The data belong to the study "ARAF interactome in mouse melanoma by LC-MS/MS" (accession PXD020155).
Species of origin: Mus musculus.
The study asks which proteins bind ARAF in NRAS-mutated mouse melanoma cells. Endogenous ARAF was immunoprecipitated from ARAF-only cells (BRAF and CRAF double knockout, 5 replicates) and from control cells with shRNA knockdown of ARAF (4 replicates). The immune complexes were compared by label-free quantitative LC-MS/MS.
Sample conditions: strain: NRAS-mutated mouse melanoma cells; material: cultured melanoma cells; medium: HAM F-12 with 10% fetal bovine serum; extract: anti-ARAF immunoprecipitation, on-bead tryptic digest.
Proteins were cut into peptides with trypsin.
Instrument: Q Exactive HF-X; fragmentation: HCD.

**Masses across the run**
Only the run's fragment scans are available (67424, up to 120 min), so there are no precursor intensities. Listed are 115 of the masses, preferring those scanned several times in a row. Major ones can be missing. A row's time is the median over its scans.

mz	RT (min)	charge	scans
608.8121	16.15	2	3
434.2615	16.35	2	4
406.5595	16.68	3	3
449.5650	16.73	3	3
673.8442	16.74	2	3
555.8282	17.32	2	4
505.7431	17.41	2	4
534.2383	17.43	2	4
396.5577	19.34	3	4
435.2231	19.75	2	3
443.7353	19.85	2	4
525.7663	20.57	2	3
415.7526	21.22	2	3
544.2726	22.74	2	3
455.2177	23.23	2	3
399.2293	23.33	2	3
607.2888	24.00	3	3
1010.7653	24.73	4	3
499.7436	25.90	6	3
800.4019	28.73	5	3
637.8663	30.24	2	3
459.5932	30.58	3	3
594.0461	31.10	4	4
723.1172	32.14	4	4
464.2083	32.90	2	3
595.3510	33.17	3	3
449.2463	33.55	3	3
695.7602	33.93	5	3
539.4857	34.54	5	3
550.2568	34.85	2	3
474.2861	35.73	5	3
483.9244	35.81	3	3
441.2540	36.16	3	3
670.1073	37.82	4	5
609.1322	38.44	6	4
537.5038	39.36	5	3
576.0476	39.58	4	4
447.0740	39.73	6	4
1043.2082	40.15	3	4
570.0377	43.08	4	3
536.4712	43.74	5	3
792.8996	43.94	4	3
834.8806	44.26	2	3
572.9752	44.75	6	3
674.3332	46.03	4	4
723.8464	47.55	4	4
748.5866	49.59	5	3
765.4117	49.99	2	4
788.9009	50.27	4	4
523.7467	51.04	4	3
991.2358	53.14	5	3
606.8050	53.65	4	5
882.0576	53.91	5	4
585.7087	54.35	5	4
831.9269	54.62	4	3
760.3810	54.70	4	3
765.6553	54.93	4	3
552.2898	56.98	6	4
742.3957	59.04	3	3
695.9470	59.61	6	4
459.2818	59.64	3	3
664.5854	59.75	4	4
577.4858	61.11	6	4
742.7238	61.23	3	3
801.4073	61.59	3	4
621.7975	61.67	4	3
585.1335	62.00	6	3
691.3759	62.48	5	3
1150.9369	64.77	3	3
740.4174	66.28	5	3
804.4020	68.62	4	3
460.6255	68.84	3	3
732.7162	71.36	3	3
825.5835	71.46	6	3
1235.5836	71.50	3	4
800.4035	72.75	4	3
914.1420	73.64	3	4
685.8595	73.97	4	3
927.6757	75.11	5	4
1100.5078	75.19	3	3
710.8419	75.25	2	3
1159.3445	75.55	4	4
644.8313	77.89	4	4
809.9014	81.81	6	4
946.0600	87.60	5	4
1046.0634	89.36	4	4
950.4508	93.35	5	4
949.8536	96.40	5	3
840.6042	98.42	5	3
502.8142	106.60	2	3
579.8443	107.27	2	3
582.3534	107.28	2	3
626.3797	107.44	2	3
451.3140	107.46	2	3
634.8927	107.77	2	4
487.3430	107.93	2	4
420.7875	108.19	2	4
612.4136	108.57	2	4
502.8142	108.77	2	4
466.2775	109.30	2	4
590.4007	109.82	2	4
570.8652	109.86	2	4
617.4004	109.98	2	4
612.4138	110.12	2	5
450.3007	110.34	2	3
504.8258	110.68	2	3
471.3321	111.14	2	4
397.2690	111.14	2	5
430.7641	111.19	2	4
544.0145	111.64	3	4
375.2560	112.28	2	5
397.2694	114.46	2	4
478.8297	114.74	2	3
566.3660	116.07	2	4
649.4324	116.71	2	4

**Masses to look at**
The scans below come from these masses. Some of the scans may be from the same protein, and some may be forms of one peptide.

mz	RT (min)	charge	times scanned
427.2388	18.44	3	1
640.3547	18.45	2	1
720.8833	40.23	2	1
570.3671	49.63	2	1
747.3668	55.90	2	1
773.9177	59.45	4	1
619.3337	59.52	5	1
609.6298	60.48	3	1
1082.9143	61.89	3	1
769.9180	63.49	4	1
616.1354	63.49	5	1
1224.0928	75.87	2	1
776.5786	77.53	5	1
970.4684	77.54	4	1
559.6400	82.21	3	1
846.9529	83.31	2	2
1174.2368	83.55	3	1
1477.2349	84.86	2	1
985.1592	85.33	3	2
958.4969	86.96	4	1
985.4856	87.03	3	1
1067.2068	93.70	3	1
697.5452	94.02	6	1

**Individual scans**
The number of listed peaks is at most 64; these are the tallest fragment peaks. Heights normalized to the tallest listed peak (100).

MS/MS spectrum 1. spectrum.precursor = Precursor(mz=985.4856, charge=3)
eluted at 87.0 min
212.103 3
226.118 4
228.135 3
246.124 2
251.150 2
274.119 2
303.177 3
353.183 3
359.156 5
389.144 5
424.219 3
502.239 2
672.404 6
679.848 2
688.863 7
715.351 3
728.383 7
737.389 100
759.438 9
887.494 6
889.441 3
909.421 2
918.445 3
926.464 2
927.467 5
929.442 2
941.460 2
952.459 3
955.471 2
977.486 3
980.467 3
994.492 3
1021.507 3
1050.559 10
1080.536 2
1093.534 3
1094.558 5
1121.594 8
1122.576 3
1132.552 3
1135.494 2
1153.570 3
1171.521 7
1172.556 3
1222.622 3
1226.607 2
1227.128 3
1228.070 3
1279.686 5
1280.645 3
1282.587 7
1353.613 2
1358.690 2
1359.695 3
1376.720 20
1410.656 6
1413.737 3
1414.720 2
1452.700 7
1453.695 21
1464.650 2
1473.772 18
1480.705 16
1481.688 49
Call: SWDIFFRNTN[Deamidated]AGAPPGTAYQSPLSLSR
Posterior probability: 60%
Close rivals: SWDIFFRN[Deamidated]TNAGAPPGTAYQSPLSLSR (prob. 35%)
Too few site-determining ions to place the modification firmly.
Ions assigned for the first candidate: 226.118 = int GAP, 246.124 = a2, 274.119 = b2, 353.183 = int PPGT, 389.144 = b3, 424.219 = int PPGTA, 672.404 = y6, 679.848 = y13-H2O++, 688.863 = y13++, 728.383 = y14-H2O++, 737.389 = y14++, 759.438 = y7, 887.494 = y8, 952.459 = b7, 1050.559 = y9, 1121.594 = y10, 1153.570 = y22++, 1227.128 = y23++, 1282.587 = b10, 1353.613 = b11, 1358.690 = y13-H2O, 1359.695 = y13-NH3, 1376.720 = y13, 1410.656 = b12, 1453.695 = a13, 1464.650 = b13-NH3, 1473.772 = y14, 1481.688 = b13

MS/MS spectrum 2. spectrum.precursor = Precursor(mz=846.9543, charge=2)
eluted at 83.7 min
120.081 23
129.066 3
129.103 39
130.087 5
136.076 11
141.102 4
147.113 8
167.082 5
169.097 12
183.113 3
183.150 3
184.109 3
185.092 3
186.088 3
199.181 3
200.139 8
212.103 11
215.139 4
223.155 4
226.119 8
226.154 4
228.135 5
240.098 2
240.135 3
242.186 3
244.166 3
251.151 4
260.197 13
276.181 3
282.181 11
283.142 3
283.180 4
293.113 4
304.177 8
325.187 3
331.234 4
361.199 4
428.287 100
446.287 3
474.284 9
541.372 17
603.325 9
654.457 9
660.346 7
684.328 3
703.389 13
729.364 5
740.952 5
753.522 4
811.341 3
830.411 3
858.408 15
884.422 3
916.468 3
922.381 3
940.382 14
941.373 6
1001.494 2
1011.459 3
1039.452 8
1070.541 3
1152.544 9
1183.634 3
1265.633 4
Call: RFGLEGC[Trioxidation]EVLIPALK
Posterior probability: 90%
Ions assigned: 120.081 = immonium F, 129.103 = y1-H2O, 130.087 = y1-NH3, 141.102 = int PA-CO, 147.113 = y1, 169.097 = int PA, 242.186 = y2-H2O, 260.197 = y2, 276.181 = a2, 282.181 = int IPA, 304.177 = b2, 331.234 = y3, 361.199 = b3, 428.287 = y4, 446.287 = a4, 474.284 = b4, 541.372 = y5, 603.325 = b5, 654.457 = y6, 660.346 = b6, 753.522 = y7, 811.341 = b7, 922.381 = b8-H2O, 940.382 = b8, 1011.459 = a9, 1039.452 = b9, 1152.544 = b10

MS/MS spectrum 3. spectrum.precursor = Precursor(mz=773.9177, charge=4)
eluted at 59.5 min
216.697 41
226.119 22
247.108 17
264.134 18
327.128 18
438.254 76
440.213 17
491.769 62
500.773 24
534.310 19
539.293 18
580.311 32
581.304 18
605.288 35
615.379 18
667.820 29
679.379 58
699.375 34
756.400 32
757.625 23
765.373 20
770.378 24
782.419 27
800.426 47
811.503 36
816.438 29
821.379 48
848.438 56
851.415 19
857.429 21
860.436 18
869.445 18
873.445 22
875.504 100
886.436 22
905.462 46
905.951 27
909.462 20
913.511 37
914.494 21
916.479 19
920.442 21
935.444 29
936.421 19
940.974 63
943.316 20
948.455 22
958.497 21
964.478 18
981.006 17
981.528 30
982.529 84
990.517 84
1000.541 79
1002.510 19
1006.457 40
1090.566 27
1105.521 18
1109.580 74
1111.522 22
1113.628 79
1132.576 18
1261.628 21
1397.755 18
Call: VTDRNITLSLVANPSHLEAADPVVM[Oxidation]GKTK
Posterior probability: 99%
Ions assigned: 438.254 = y8++, 491.769 = b9-H2O++, 500.773 = b9++, 580.311 = y5, 615.379 = y6-CH4SO, 679.379 = y6, 699.375 = b6, 756.400 = y14++, 782.419 = b7-H2O, 800.426 = b7, 811.503 = y8-CH4SO, 816.438 = y16-CH4SO++, 848.438 = y16++, 875.504 = y8, 905.462 = y17++, 913.511 = b8, 940.974 = y18++, 982.529 = b9-H2O, 990.517 = y9, 1000.541 = b9, 1090.566 = y21++, 1109.580 = b21++, 1113.628 = b10, 1261.628 = y12, 1397.755 = b13

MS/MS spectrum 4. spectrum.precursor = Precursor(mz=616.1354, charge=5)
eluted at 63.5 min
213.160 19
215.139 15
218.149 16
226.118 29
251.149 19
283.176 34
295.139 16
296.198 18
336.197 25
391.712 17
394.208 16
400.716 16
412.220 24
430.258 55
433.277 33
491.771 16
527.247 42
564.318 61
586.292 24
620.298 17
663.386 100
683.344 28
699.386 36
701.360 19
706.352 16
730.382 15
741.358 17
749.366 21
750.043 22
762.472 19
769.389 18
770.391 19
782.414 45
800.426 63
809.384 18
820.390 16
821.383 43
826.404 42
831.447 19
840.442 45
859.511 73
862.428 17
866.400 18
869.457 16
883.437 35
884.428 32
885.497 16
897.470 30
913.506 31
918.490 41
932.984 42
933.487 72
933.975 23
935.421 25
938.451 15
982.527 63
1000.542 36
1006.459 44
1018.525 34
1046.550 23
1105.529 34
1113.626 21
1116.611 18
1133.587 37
Compared with scan 3, this peptide measures about 16.00 Da lighter. Recurring here: that scan's b6, b7, b8, b9 and b10. Shifted by that mass, divided by the ion's charge: that scan's y5 to 564.318, y6 to 663.386, y8 to 859.511, y8++ to 430.258, y16++ to 840.442.
Call: VTDRNITLSLVANPSHLEAADPVVMGKTK
Posterior probability: 99%
Ions assigned: 213.160 = int LV, 215.139 = int IT, 251.149 = int HL, 296.198 = int PVV, 391.712 = b7-H2O++, 400.716 = b7++, 430.258 = y8++, 433.277 = y4, 491.771 = b9-H2O++, 564.318 = y5, 586.292 = b5, 663.386 = y6, 699.386 = b6, 782.414 = b7-H2O, 800.426 = b7, 831.447 = y16-H2O++, 840.442 = y16++, 859.511 = y8, 897.470 = y17++, 913.506 = b8, 932.984 = y18++, 933.487 = y18++ isotope, 982.527 = y19++, 1000.542 = b9, 1113.626 = b10, 1116.611 = y11

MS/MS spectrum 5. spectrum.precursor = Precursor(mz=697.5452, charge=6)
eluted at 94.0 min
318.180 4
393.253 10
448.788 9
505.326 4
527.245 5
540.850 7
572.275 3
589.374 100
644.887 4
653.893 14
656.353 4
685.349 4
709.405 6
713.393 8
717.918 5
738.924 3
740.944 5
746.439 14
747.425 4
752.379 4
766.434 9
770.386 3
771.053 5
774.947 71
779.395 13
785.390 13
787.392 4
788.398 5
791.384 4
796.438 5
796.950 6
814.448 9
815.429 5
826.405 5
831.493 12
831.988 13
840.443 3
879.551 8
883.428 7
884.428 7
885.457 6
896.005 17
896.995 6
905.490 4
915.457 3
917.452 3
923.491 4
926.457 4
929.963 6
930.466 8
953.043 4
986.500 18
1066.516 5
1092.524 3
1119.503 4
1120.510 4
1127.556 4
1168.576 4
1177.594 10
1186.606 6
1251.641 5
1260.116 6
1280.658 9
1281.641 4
Call: LGFYGLHESDLDKVFHLPTTTFIGGQEPALPLREIIR
Posterior probability: 90%
Ions assigned: 318.180 = b3, 393.253 = y10+++, 448.788 = y7++, 505.326 = y8++, 540.850 = y9++, 589.374 = y10++, 644.887 = y11-H2O++, 653.893 = y11++, 709.405 = y12-NH3++, 717.918 = y12++, 746.439 = y13++, 766.434 = y14-NH3++, 770.386 = b7-H2O, 774.947 = y14++, 779.395 = b14-NH3++, 788.398 = b7, 831.493 = y15++, 831.988 = y15++ isotope, 879.551 = y7-NH3, 896.005 = y16-H2O++, 917.452 = b8, 929.963 = b16++, 930.466 = b16++ isotope, 986.500 = b17++, 1119.503 = b10, 1120.510 = b10 isotope, 1127.556 = b20-NH3++, 1177.594 = b21-H2O++, 1186.606 = b21++, 1251.641 = b22-NH3++, 1260.116 = b22++

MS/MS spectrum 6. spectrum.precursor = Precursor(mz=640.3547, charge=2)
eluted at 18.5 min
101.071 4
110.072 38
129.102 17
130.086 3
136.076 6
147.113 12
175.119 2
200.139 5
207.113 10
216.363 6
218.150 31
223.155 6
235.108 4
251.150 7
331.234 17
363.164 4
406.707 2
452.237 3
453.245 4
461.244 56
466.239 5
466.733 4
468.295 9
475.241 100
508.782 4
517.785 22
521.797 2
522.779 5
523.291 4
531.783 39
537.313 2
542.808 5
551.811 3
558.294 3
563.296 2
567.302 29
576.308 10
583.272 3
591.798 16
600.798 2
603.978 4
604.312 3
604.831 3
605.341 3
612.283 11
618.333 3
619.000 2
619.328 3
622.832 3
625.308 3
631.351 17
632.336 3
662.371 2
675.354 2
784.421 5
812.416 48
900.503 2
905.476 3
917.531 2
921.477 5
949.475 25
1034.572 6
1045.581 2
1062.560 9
Call: AYQVRGHHIAK
Posterior probability: 99%
Ions assigned: 101.071 = immonium Q, 110.072 = immonium H, 129.102 = y1-H2O, 130.086 = y1-NH3, 136.076 = immonium Y, 147.113 = y1, 200.139 = y2-H2O, 207.113 = a2, 218.150 = y2, 223.155 = int HI-CO, 235.108 = b2, 251.150 = int HI, 331.234 = y3, 363.164 = b3, 406.707 = b7++, 466.239 = b8-H2O++, 466.733 = b8-NH3++, 468.295 = y4, 475.241 = b8++, 522.779 = b9-H2O++, 531.783 = b9++, 558.294 = b10-H2O++, 567.302 = b10++, 604.831 = y10++, 618.333 = b5, 631.351 = prec-H2O++, 662.371 = y6, 675.354 = b6, 784.421 = a7, 812.416 = b7, 900.503 = y8-NH3, 917.531 = y8, 921.477 = a8, 949.475 = b8, 1062.560 = b9

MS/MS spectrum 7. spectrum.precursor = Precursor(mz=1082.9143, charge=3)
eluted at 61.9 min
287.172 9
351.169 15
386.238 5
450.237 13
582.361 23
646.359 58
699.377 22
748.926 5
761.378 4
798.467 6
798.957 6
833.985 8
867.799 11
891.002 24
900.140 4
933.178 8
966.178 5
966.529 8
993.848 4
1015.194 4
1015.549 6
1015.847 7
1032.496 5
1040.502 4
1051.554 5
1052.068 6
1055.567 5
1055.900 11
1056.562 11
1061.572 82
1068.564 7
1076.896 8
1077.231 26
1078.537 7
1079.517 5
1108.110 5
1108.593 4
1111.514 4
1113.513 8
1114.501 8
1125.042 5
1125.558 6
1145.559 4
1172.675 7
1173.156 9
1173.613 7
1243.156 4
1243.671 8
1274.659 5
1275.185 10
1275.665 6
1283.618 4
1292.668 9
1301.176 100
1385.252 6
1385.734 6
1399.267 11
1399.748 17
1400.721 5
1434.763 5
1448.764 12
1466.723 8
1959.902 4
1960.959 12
Call: INRVTDRNITLSLVANPSHLEAADPVVM[Oxidation]GK
Posterior probability: 90%
Ions assigned: 287.172 = y3-CH4SO, 351.169 = y3, 386.238 = y4-CH4SO, 450.237 = y4, 582.361 = y6-CH4SO, 646.359 = y6, 699.377 = b6, 748.926 = b13++, 761.378 = y7, 798.467 = b14++, 833.985 = b15++, 891.002 = b16++, 1032.496 = y10, 1051.554 = b19++, 1061.572 = prec-CH4SO+++, 1076.896 = prec-H2O+++, 1077.231 = prec-NH3+++, 1108.110 = b20++, 1145.559 = y11, 1243.671 = b23++, 1274.659 = y24++, 1292.668 = b24-NH3++, 1301.176 = b24++, 1399.267 = b26++, 1448.764 = b27++, 1466.723 = y14

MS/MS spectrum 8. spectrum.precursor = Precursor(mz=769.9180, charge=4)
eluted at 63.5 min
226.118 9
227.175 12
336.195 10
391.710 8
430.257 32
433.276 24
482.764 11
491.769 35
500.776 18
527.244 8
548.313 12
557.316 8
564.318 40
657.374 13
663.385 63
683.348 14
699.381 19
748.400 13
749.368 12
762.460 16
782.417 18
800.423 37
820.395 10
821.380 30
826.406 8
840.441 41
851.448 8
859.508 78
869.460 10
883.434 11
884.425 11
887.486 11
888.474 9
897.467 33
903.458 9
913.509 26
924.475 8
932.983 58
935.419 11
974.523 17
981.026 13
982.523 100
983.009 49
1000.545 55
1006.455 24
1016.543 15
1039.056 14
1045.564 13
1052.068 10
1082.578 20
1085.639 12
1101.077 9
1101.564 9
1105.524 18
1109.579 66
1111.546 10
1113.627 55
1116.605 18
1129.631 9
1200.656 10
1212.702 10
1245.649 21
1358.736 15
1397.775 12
Same neutral mass as scan 4, in a different charge state and at about the same time. Shared peaks include that scan's y6, y8, y8++, y11, y16++, y17++, y18++ and y19++.
Call: VTDRNITLSLVANPSHLEAADPVVMGKTK
Posterior probability: 99%
Ions assigned: 391.710 = b7-H2O++, 430.257 = y8++, 433.276 = y4, 491.769 = b9-H2O++, 500.776 = b9++, 548.313 = b10-H2O++, 557.316 = b10++, 564.318 = y5, 663.385 = y6, 699.381 = b6, 748.400 = y14++, 762.460 = y7, 782.417 = b7-H2O, 800.423 = b7, 840.441 = y16++, 851.448 = b16-NH3++, 859.508 = y8, 897.467 = y17++, 913.509 = b8, 924.475 = y18-NH3++, 932.983 = y18++, 974.523 = y9, 981.026 = b18++, 982.523 = y19++, 1000.545 = b9, 1016.543 = b19++, 1039.056 = y20++, 1045.564 = y10, 1052.068 = b20++, 1082.578 = y21++, 1109.579 = b21++, 1113.627 = b10, 1116.605 = y11, 1212.702 = b11, 1245.649 = y12, 1358.736 = y13, 1397.775 = b13

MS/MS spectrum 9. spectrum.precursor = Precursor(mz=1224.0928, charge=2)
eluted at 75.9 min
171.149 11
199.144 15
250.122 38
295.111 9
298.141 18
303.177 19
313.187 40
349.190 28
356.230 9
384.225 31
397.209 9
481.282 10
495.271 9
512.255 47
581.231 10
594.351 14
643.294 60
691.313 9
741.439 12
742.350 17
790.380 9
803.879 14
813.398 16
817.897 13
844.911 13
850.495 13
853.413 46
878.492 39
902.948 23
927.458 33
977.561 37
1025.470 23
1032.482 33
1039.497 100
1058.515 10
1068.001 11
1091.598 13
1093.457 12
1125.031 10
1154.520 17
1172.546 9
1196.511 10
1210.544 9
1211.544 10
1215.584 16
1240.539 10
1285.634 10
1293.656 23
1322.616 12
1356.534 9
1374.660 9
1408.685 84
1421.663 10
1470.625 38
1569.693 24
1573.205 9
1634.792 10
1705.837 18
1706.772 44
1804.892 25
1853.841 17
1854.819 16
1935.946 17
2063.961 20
Call: VVNAPIFHVNSDDPEAVMYVCK
Posterior probability: 99%
Ions assigned: 171.149 = a2, 199.144 = b2, 250.122 = y2, 295.111 = int MY, 298.141 = int PEA, 313.187 = b3, 349.190 = y3, 356.230 = a4, 384.225 = b4, 397.209 = int PEAV, 481.282 = b5, 495.271 = int PIFH, 512.255 = y4, 643.294 = y5, 691.313 = int PEAVMY, 741.439 = b7, 813.398 = y7, 817.897 = b15++, 844.911 = b16-NH3++, 850.495 = a8, 853.413 = b16++, 878.492 = b8, 902.948 = b17++, 977.561 = b9, 1032.482 = y18++, 1039.497 = y9, 1068.001 = y19++, 1091.598 = b10, 1125.031 = y20++, 1154.520 = y10, 1215.584 = prec-NH3++, 1293.656 = b12, 1408.685 = b13, 1470.625 = y13, 1569.693 = y14, 1634.792 = b15, 1705.837 = b16, 1706.772 = y15, 1804.892 = b17, 1853.841 = y16, 1935.946 = b18, 2063.961 = y18

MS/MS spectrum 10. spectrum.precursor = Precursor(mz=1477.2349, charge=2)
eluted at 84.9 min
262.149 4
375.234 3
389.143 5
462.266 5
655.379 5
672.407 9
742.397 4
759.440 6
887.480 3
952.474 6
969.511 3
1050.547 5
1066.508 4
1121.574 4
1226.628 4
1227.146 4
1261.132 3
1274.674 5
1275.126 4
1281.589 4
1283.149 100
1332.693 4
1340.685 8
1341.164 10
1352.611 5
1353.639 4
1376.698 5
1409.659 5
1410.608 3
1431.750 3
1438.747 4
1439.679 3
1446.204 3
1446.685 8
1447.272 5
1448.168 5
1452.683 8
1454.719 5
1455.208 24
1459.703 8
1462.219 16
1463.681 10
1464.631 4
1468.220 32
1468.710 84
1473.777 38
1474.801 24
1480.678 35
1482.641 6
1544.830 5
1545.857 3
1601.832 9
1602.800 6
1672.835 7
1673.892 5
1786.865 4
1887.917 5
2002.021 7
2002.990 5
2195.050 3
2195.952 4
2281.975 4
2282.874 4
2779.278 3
Call: SWDIFFRNTNAGAPPGTAYQSPLSLSR
Posterior probability: 99%
Ions assigned: 262.149 = y2, 375.234 = y3, 389.143 = b3, 462.266 = y4, 655.379 = y6-NH3, 672.407 = y6, 742.397 = y7-NH3, 759.440 = y7, 887.480 = y8, 952.474 = b7, 1050.547 = y9, 1066.508 = b8, 1121.574 = y10, 1226.628 = y23++, 1274.674 = y24-NH3++, 1281.589 = b10, 1283.149 = y24++, 1340.685 = y25++, 1376.698 = y13, 1409.659 = b12, 1463.681 = b13-NH3, 1468.220 = prec-H2O++, 1468.710 = prec-NH3++, 1473.777 = y14, 1480.678 = b13, 1544.830 = y15, 1601.832 = y16, 1672.835 = y17, 2002.021 = y20, 2195.050 = b20

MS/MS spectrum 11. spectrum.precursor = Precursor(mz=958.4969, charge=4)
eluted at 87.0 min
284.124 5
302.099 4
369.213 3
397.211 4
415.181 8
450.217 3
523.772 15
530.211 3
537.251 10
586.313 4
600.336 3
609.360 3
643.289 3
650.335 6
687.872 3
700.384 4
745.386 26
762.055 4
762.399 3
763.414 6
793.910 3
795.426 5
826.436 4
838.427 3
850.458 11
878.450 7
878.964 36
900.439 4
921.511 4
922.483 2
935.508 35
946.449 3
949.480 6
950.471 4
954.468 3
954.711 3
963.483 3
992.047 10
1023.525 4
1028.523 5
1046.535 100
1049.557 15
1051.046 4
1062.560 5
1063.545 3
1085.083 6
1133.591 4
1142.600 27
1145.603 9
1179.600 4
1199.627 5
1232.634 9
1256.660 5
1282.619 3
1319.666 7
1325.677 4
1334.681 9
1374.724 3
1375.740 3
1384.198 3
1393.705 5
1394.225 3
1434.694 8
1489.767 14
Call: AYQIRGHHVAQLDPLGILDADLDSSVPADIISSTDK
Posterior probability: 99%
Ions assigned: 284.124 = int PAD, 302.099 = int DAD, 415.181 = int LDAD, 450.217 = y4, 523.772 = y10++, 537.251 = y5, 586.313 = b16+++, 609.360 = int PLGILD, 650.335 = y6, 687.872 = b12++, 745.386 = b13++, 762.055 = b21+++, 763.414 = y7, 793.910 = b14++, 826.436 = b7, 850.458 = b15++, 878.450 = y8, 878.964 = b16++, 935.508 = b17++, 946.449 = b8-NH3, 949.480 = y9, 963.483 = b8, 992.047 = b18++, 1023.525 = b29+++, 1028.523 = y10-H2O, 1046.535 = y10, 1049.557 = b19++, 1062.560 = b9, 1085.083 = b20++, 1133.591 = b10, 1142.600 = b21++, 1145.603 = y11, 1199.627 = y34+++, 1232.634 = y12, 1256.660 = b23++, 1319.666 = y13, 1334.681 = b25-H2O++, 1374.724 = b12, 1384.198 = b26-H2O++, 1434.694 = y14, 1489.767 = b13

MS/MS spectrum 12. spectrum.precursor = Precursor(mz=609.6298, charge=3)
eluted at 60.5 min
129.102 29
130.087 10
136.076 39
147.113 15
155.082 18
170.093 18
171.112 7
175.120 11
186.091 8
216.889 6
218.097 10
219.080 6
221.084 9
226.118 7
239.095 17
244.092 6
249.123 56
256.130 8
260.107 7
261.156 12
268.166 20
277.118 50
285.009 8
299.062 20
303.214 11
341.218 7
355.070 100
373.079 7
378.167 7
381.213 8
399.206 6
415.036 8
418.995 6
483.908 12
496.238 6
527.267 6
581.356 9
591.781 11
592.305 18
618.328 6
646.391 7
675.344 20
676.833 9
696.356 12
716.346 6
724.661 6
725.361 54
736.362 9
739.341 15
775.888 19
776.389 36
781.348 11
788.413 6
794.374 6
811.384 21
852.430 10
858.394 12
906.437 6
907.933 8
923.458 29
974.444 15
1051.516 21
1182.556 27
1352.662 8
Call: FETPGIMQFTNEEKR
Posterior probability: 99%
Ions assigned: 175.120 = y1, 249.123 = a2, 256.130 = int TPG, 268.166 = int PGI, 277.118 = b2, 303.214 = y2, 378.167 = b3, 399.206 = int PGIM, 483.908 = y12+++, 527.267 = int PGIMQ, 591.781 = y9++, 675.344 = y5, 676.833 = y11++, 725.361 = y12++, 775.888 = y13++, 776.389 = y6, 906.437 = y7-NH3, 923.458 = y7, 1051.516 = y8, 1182.556 = y9, 1352.662 = y11

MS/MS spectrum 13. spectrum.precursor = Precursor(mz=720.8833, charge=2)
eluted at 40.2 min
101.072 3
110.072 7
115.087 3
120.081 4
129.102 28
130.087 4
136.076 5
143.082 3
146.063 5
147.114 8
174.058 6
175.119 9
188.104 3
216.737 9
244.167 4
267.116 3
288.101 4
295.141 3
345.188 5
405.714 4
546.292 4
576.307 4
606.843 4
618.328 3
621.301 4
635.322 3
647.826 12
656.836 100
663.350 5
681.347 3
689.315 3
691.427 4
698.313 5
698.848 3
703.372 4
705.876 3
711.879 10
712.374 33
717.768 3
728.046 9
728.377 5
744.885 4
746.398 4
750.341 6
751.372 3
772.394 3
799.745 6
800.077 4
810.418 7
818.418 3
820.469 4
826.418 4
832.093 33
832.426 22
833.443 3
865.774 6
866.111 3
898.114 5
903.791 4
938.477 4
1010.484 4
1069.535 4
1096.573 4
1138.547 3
Call: STRFEEFLQRK
Posterior probability: 99%
Ions assigned: 101.072 = immonium Q, 120.081 = immonium F, 129.102 = y1-H2O, 130.087 = y1-NH3, 147.114 = y1, 345.188 = b3, 618.328 = y9-NH3++, 621.301 = b5, 647.826 = b10++, 691.427 = y5, 711.879 = prec-H2O++, 712.374 = prec-NH3++, 750.341 = b6, 820.469 = y6, 1010.484 = b8, 1096.573 = y8, 1138.547 = b9

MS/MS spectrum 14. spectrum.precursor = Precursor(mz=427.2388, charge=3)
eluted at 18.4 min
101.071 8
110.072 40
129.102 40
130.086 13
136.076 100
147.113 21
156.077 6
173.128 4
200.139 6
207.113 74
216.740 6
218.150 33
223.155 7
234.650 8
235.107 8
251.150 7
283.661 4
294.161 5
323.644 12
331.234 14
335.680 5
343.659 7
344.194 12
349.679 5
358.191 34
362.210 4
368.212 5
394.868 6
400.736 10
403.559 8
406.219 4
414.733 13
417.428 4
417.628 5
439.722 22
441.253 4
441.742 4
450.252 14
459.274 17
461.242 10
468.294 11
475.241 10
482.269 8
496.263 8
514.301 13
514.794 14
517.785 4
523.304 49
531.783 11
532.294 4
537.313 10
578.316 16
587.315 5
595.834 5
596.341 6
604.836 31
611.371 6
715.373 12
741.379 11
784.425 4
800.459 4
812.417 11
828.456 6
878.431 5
Same neutral mass as scan 6, in a different charge state and at about the same time. Shared peaks include scan 6's b7, b8++, b9++, y1, y2, y3, y4 and y10++.
Call: AYQVRGHHIAK
Posterior probability: 99%
Ions assigned: 101.071 = immonium Q, 110.072 = immonium H, 129.102 = y1-H2O, 130.086 = y1-NH3, 136.076 = immonium Y, 147.113 = y1, 200.139 = y2-H2O, 207.113 = a2, 218.150 = y2, 223.155 = int HI-CO, 234.650 = y4++, 235.107 = b2, 251.150 = int HI, 331.234 = y3, 403.559 = y10+++, 459.274 = y8++, 468.294 = y4, 475.241 = b8++, 514.794 = y9-NH3++, 523.304 = y9++, 531.783 = b9++, 604.836 = y10++, 784.425 = a7, 812.417 = b7

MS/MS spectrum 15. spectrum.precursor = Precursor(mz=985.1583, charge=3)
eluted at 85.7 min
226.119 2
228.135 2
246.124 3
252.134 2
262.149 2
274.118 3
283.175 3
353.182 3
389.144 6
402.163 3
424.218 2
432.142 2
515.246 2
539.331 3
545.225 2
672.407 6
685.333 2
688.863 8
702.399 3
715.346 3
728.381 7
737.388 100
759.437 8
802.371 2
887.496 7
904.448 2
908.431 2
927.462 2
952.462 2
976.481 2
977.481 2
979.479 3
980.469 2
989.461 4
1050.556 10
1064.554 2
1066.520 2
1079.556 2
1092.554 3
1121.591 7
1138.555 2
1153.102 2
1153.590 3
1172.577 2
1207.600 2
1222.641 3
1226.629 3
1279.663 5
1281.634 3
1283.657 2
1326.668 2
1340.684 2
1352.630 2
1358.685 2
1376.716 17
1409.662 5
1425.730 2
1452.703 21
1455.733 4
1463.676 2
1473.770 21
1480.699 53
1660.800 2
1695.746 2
The same neutral mass as scan 10, at another charge. The peaks in common include that scan's y7, y8, y9, y10, y13, y14, y23++ and y25++.
Call: SWDIFFRNTNAGAPPGTAYQSPLSLSR
Posterior probability: 99%
Ions assigned: 226.119 = int GAP, 246.124 = a2, 252.134 = int PPG, 262.149 = y2, 274.118 = b2, 353.182 = int PPGT, 389.144 = b3, 424.218 = int PPGTA, 672.407 = y6, 688.863 = y13++, 728.381 = y14-H2O++, 737.388 = y14++, 759.437 = y7, 887.496 = y8, 908.431 = b17-NH3++, 952.462 = b7, 979.479 = prec-NH3+++, 1050.556 = y9, 1066.520 = b8, 1079.556 = y21++, 1121.591 = y10, 1153.102 = y22++, 1222.641 = y11, 1226.629 = y23++, 1279.663 = y12, 1340.684 = y25++, 1352.630 = b11, 1376.716 = y13, 1409.662 = b12, 1452.703 = a13, 1463.676 = b13-NH3, 1473.770 = y14, 1480.699 = b13

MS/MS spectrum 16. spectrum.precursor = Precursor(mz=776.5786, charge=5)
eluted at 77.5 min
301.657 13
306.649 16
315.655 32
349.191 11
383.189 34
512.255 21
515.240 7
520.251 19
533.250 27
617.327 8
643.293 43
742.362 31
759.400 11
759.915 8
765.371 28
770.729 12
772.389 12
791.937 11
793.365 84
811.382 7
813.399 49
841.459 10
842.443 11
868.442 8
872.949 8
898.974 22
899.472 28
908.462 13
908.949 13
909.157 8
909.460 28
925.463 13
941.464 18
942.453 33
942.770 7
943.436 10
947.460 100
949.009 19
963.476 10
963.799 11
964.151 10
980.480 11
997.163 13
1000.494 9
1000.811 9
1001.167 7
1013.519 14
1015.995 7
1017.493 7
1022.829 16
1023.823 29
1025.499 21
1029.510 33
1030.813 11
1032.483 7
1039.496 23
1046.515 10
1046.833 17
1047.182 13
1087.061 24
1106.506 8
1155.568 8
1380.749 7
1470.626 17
Against scan 9, this peptide measures about 1431.69 Da heavier. Shared peaks include scan 9's y3, y4, y5, y7, y9, y13 and y18++.
Call: MARSSPYPTDVARVVNAPIFHVNSDDPEAVMYVCK
Posterior probability: 99%
Ions assigned: 306.649 = b6-H2O++, 315.655 = b6++, 349.191 = y3, 512.255 = y4, 515.240 = b5-H2O, 520.251 = y9++, 533.250 = b5, 643.293 = y5, 742.362 = y6, 765.371 = a7, 770.729 = b21+++, 793.365 = b7, 813.399 = y7, 868.442 = y23+++, 872.949 = b16++, 908.462 = b17++, 942.453 = y8, 947.460 = b26+++, 963.476 = y26+++, 997.163 = y27+++, 1013.519 = b19++, 1022.829 = b28+++, 1029.510 = y28+++, 1032.483 = y18++, 1039.496 = y9, 1046.515 = b29+++, 1087.061 = b20++, 1106.506 = b10, 1470.626 = y13

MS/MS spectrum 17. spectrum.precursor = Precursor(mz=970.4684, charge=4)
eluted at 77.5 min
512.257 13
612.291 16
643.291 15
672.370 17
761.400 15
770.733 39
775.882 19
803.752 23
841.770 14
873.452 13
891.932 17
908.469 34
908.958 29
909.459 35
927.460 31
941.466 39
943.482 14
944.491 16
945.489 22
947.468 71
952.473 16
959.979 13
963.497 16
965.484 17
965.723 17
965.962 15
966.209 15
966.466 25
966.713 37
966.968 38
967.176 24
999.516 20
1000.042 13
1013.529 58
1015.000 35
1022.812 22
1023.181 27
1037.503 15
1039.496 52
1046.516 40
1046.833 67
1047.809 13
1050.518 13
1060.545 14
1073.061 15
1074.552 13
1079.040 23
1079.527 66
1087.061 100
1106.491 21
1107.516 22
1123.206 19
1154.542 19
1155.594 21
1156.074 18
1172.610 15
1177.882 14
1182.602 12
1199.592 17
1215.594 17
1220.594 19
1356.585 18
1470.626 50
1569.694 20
The same neutral mass as scan 16, in a different charge state and at about the same time. Shared peaks include that scan's b21+++, b26+++, b28+++, b29+++, y4, y5, y9 and y13.
Call: MARSSPYPTDVARVVNAPIFHVNSDDPEAVMYVCK
Posterior probability: 90%
Ions assigned: 512.257 = y4, 612.291 = b6-H2O, 643.291 = y5, 770.733 = b21+++, 803.752 = b22+++, 841.770 = b23+++, 908.469 = b17++, 947.468 = b26+++, 965.962 = prec-H2O++++, 966.209 = prec-NH3++++, 966.466 = prec-NH3++++ isotope, 966.713 = prec-NH3++++ 2nd isotope, 966.968 = prec-NH3++++ 3rd isotope, 1013.529 = b19++, 1022.812 = b28+++, 1039.496 = y9, 1046.516 = b29+++, 1079.527 = b30+++, 1087.061 = b20++, 1106.491 = b10, 1123.206 = b31+++, 1154.542 = y10, 1155.594 = b21++, 1215.594 = y22-NH3++, 1356.585 = y12, 1470.626 = y13, 1569.694 = y14

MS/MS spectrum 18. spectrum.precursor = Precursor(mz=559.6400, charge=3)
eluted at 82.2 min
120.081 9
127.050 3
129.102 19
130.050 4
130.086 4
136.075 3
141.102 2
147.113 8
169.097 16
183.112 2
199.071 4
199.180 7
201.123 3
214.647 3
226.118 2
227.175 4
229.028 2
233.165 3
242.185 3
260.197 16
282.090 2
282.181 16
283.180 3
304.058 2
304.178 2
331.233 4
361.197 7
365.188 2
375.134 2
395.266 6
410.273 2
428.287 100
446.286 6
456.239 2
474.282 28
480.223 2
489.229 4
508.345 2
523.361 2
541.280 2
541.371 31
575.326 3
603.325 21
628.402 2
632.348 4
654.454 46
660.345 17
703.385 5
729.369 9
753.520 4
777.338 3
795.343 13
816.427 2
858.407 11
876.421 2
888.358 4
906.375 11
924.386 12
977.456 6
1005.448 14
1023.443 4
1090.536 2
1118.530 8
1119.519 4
Relative to scan 2, this peptide measures about 16.00 Da lighter. The peaks in common include that scan's b6, y1, y2, y3, y4, y5, y6 and y7. Moved by the same mass: that scan's b7 to 795.343, b8 to 924.386.
Call: RFGLEGC[Dioxidation]EVLIPALK
Posterior probability: 90%
Ions assigned: 120.081 = immonium F, 129.102 = y1-H2O, 130.086 = y1-NH3, 141.102 = int PA-CO, 147.113 = y1, 169.097 = int PA, 199.180 = int LI-CO, 214.647 = y4++, 227.175 = int LI, 242.185 = y2-H2O, 260.197 = y2, 282.181 = int IPA, 304.178 = b2, 331.233 = y3, 361.197 = b3, 395.266 = int LIPA, 410.273 = y4-H2O, 428.287 = y4, 446.286 = a4, 474.282 = b4, 541.371 = y5, 575.326 = a5, 603.325 = b5, 632.348 = a6, 654.454 = y6, 660.345 = b6, 753.520 = y7, 777.338 = b7-H2O, 795.343 = b7, 906.375 = b8-H2O, 924.386 = b8, 1005.448 = b9-H2O, 1118.530 = b10-H2O, 1119.519 = b10-NH3

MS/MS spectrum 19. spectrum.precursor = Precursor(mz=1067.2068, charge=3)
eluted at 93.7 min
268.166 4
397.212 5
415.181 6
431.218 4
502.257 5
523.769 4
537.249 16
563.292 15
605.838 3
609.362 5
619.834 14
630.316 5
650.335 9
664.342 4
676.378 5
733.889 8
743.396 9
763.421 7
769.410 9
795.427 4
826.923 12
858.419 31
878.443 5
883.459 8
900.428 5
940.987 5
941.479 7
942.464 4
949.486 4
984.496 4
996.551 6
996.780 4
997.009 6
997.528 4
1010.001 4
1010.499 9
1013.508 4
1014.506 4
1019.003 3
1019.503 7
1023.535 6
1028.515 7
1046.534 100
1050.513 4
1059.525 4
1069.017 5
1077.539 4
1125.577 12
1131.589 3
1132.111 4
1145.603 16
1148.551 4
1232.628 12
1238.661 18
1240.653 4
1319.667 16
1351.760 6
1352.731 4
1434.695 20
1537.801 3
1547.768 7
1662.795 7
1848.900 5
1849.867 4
Against scan 11, this peptide measures about 631.36 Da lighter. Recurring here: scan 11's y8, y9, y10, y10++, y11, y12, y13 and y14. Moved by the same mass, divided by the ion's charge: scan 11's b13 to 858.419 (b8 here), b16++ to 563.292 (b11++ here), b17++ to 619.834 (b12++ here), b18++ to 676.378 (b13++ here), b19++ to 733.889 (b14++ here).
Call: GHHVAQLDPLGILDADLDSSVPADIISSTDK
Posterior probability: 99%
Ions assigned: 268.166 = int PLG, 415.181 = int LDAD, 431.218 = b4, 502.257 = b5, 523.769 = y10++, 537.249 = y5, 563.292 = b11++, 609.362 = int PLGILD, 619.834 = b12++, 630.316 = b6, 650.335 = y6, 676.378 = b13++, 733.889 = b14++, 743.396 = b7, 763.421 = y7, 769.410 = b15++, 826.923 = b16++, 858.419 = b8, 878.443 = y8, 883.459 = b17++, 940.987 = b18++, 949.486 = y9, 984.496 = b19++, 1019.003 = b20-H2O++, 1019.503 = b20-NH3++, 1028.515 = y10-H2O, 1046.534 = y10, 1069.017 = b21-NH3++, 1077.539 = b21++, 1125.577 = b11, 1145.603 = y11, 1232.628 = y12, 1238.661 = b12, 1319.667 = y13, 1351.760 = b13, 1434.695 = y14, 1537.801 = b15, 1547.768 = y15, 1662.795 = y16

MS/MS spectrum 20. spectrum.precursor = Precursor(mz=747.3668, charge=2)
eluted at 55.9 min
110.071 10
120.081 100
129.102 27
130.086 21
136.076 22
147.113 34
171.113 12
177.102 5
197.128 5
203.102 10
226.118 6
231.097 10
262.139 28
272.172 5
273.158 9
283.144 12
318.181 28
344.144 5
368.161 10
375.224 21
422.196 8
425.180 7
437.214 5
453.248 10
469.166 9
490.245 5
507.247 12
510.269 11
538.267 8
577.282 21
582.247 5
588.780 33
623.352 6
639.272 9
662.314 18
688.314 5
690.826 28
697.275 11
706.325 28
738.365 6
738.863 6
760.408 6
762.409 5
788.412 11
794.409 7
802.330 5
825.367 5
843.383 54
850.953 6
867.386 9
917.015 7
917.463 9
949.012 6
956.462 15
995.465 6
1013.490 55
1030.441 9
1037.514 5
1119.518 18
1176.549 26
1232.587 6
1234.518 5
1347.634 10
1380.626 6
Relative to scan 5, this peptide measures about 2686.51 Da lighter. Recurring here: that scan's b3, b7 and b10.
Call: LGFYGLHESDLDK
Posterior probability: 99%
Ions assigned: 110.071 = immonium H, 120.081 = immonium F, 129.102 = y1-H2O, 130.086 = y1-NH3, 136.076 = immonium Y, 147.113 = y1, 171.113 = b2, 262.139 = y2, 318.181 = b3, 344.144 = int DLD, 368.161 = int GFY, 375.224 = y3, 422.196 = y7++, 425.180 = int GFYG, 437.214 = int GLHE, 469.166 = int HESD, 490.245 = y4, 507.247 = y9++, 510.269 = a5, 538.267 = b5, 577.282 = y5, 588.780 = y10++, 662.314 = y11++, 688.314 = y6-H2O, 690.826 = y12++, 706.325 = y6, 738.365 = prec-H2O++, 738.863 = prec-NH3++, 788.412 = b7, 825.367 = y7-H2O, 843.383 = y7, 956.462 = y8, 1013.490 = y9, 1119.518 = b10, 1176.549 = y10, 1232.587 = b11, 1347.634 = b12, 1380.626 = y12

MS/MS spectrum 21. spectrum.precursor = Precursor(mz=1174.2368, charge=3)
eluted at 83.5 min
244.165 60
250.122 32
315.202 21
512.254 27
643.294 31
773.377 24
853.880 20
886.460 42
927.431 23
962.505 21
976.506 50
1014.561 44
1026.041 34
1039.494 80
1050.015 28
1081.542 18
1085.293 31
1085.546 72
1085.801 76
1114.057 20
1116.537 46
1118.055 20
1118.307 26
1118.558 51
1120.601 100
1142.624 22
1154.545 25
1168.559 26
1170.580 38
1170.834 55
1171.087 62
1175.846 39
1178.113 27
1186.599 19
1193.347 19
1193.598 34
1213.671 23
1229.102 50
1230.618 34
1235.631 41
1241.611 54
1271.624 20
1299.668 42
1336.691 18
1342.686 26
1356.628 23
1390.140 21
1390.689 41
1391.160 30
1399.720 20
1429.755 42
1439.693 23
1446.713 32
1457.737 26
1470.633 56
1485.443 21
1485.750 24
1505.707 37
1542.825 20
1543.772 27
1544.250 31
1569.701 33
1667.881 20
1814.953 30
Compared with scan 17, this peptide measures about 358.16 Da lighter. Shared peaks include that scan's y4, y5, y9, y10, y13 and y14. Shifted by that mass, divided by the ion's charge: that scan's b21++ to 976.506 (b18++ here).
Call: SSPYPTDVARVVNAPIFHVNSDDPEAVMYVCK
Posterior probability: 90%
Ions assigned: 250.122 = y2, 512.254 = y4, 643.294 = y5, 853.880 = y15++, 927.431 = y16++, 976.506 = b18++, 1026.041 = b19++, 1039.494 = y9, 1118.055 = b21-NH3++, 1118.558 = b21-NH3++ isotope, 1154.545 = y10, 1168.559 = prec-NH3+++, 1241.611 = b23++, 1439.693 = b27++, 1457.737 = b14, 1470.633 = y13, 1543.772 = y28++, 1569.701 = y14, 1667.881 = b16, 1814.953 = b17

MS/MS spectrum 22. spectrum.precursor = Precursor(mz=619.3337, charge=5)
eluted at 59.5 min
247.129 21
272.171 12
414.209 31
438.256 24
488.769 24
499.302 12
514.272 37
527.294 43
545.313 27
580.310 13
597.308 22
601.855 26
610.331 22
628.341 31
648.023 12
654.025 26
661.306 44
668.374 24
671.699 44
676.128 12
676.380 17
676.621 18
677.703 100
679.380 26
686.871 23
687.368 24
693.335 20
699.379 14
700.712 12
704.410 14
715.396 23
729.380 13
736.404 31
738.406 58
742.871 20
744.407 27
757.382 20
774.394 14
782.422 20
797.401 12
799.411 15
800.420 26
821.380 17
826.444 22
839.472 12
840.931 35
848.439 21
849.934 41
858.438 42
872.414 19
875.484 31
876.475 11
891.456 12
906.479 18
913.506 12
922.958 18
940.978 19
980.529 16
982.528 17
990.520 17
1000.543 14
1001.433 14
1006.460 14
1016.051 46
The same neutral mass as scan 3, in a different charge state and at about the same time. Shared peaks include that scan's b8, b9, y5, y6, y8++, y9, y16++ and y18++.
Call: VTDRNITLSLVANPSHLEAADPVVM[Oxidation]GKTK
Posterior probability: 90%
Ions assigned: 438.256 = y8++, 580.310 = y5, 679.380 = y6, 699.379 = b6, 782.422 = b7-H2O, 800.420 = b7, 848.439 = y16++, 906.479 = b26+++, 913.506 = b8, 940.978 = y18++, 982.528 = b9-H2O, 990.520 = y9, 1000.543 = b9
Likely also present: RAGELTEDEVERVITIM[Oxidation]QNPR (4+), giving 272.171 = y2, 414.209 = b4, 514.272 = y4, 527.294 = b5, 628.341 = b6, 661.306 = y5, 757.382 = b7, 774.394 = y6, 872.414 = b8

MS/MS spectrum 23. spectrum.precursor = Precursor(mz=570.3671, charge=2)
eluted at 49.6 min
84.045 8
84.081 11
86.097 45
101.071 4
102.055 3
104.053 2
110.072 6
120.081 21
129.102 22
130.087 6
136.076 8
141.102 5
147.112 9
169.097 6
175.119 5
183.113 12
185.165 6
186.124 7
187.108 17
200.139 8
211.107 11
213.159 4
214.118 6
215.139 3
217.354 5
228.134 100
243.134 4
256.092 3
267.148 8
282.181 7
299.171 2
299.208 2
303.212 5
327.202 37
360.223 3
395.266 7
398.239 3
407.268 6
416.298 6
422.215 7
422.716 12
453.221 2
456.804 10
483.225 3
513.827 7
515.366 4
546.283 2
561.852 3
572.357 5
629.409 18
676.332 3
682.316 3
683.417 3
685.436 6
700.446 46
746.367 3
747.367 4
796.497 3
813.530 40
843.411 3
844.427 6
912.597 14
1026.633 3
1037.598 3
Call: LNVLANVIRK
Posterior probability: 99%
Ions assigned: 84.081 = immonium K-NH3, 86.097 = immonium L/I, 129.102 = y1-H2O, 130.087 = y1-NH3, 147.112 = y1, 185.165 = int VL-CO, 186.124 = int NV-CO, 200.139 = a2, 211.107 = b2-NH3, 213.159 = int VL, 214.118 = int NV, 228.134 = b2, 299.171 = int LAN, 299.208 = a3, 303.212 = y2, 327.202 = b3, 398.239 = int NVLA, 407.268 = y7++, 416.298 = y3, 456.804 = y8++, 513.827 = y9++, 515.366 = y4, 561.852 = prec-NH3++, 629.409 = y5, 683.417 = y6-NH3, 700.446 = y6, 796.497 = y7-NH3, 813.530 = y7, 912.597 = y8, 1026.633 = y9

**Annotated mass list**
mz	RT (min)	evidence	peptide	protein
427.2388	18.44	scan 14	AYQVRGHHIAK	a variant or close relative of Ogdh
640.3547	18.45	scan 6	AYQVRGHHIAK	a variant or close relative of Ogdh
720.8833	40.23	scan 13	STRFEEFLQRK	Ogdh
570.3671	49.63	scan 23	LNVLANVIRK	Ogdh
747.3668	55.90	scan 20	LGFYGLHESDLDK	Ogdh
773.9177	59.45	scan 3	VTDRNITLSLVANPSHLEAADPVVM[Oxidation]GKTK	Ogdh
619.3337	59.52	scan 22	VTDRNITLSLVANPSHLEAADPVVM[Oxidation]GKTK	Ogdh
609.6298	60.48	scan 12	FETPGIMQFTNEEKR	Ogdh
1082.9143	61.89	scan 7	INRVTDRNITLSLVANPSHLEAADPVVM[Oxidation]GK	Ogdh
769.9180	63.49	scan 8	VTDRNITLSLVANPSHLEAADPVVMGKTK	Ogdh
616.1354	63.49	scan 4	VTDRNITLSLVANPSHLEAADPVVMGKTK	Ogdh
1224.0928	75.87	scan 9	VVNAPIFHVNSDDPEAVMYVCK	Ogdh
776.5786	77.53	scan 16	MARSSPYPTDVARVVNAPIFHVNSDDPEAVMYVCK	Ogdh
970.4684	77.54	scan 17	MARSSPYPTDVARVVNAPIFHVNSDDPEAVMYVCK	Ogdh
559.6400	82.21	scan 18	RFGLEGC[Dioxidation]EVLIPALK	Ogdh
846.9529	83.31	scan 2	RFGLEGC[Trioxidation]EVLIPALK	Ogdh
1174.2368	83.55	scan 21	SSPYPTDVARVVNAPIFHVNSDDPEAVMYVCK	Ogdh
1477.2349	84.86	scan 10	SWDIFFRNTNAGAPPGTAYQSPLSLSR	Ogdh
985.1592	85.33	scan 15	SWDIFFRNTNAGAPPGTAYQSPLSLSR	Ogdh
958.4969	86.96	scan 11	AYQIRGHHVAQLDPLGILDADLDSSVPADIISSTDK	Ogdh
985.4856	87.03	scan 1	SWDIFFRNTN[Deamidated]AGAPPGTAYQSPLSLSR (site uncertain)	Ogdh
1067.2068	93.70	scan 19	GHHVAQLDPLGILDADLDSSVPADIISSTDK	Ogdh
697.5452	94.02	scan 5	LGFYGLHESDLDKVFHLPTTTFIGGQEPALPLREIIR	Ogdh

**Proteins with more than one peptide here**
- Scans 1, 2, 3, 4, 5, 6, 7, 8, 9, 10, 11, 12, 13, 14, 15, 16, 17, 18, 19, 20, 21, 22 and 23: 15 peptides of 2-oxoglutarate dehydrogenase complex component E1 (Ogdh, Q60597) or of its close relatives.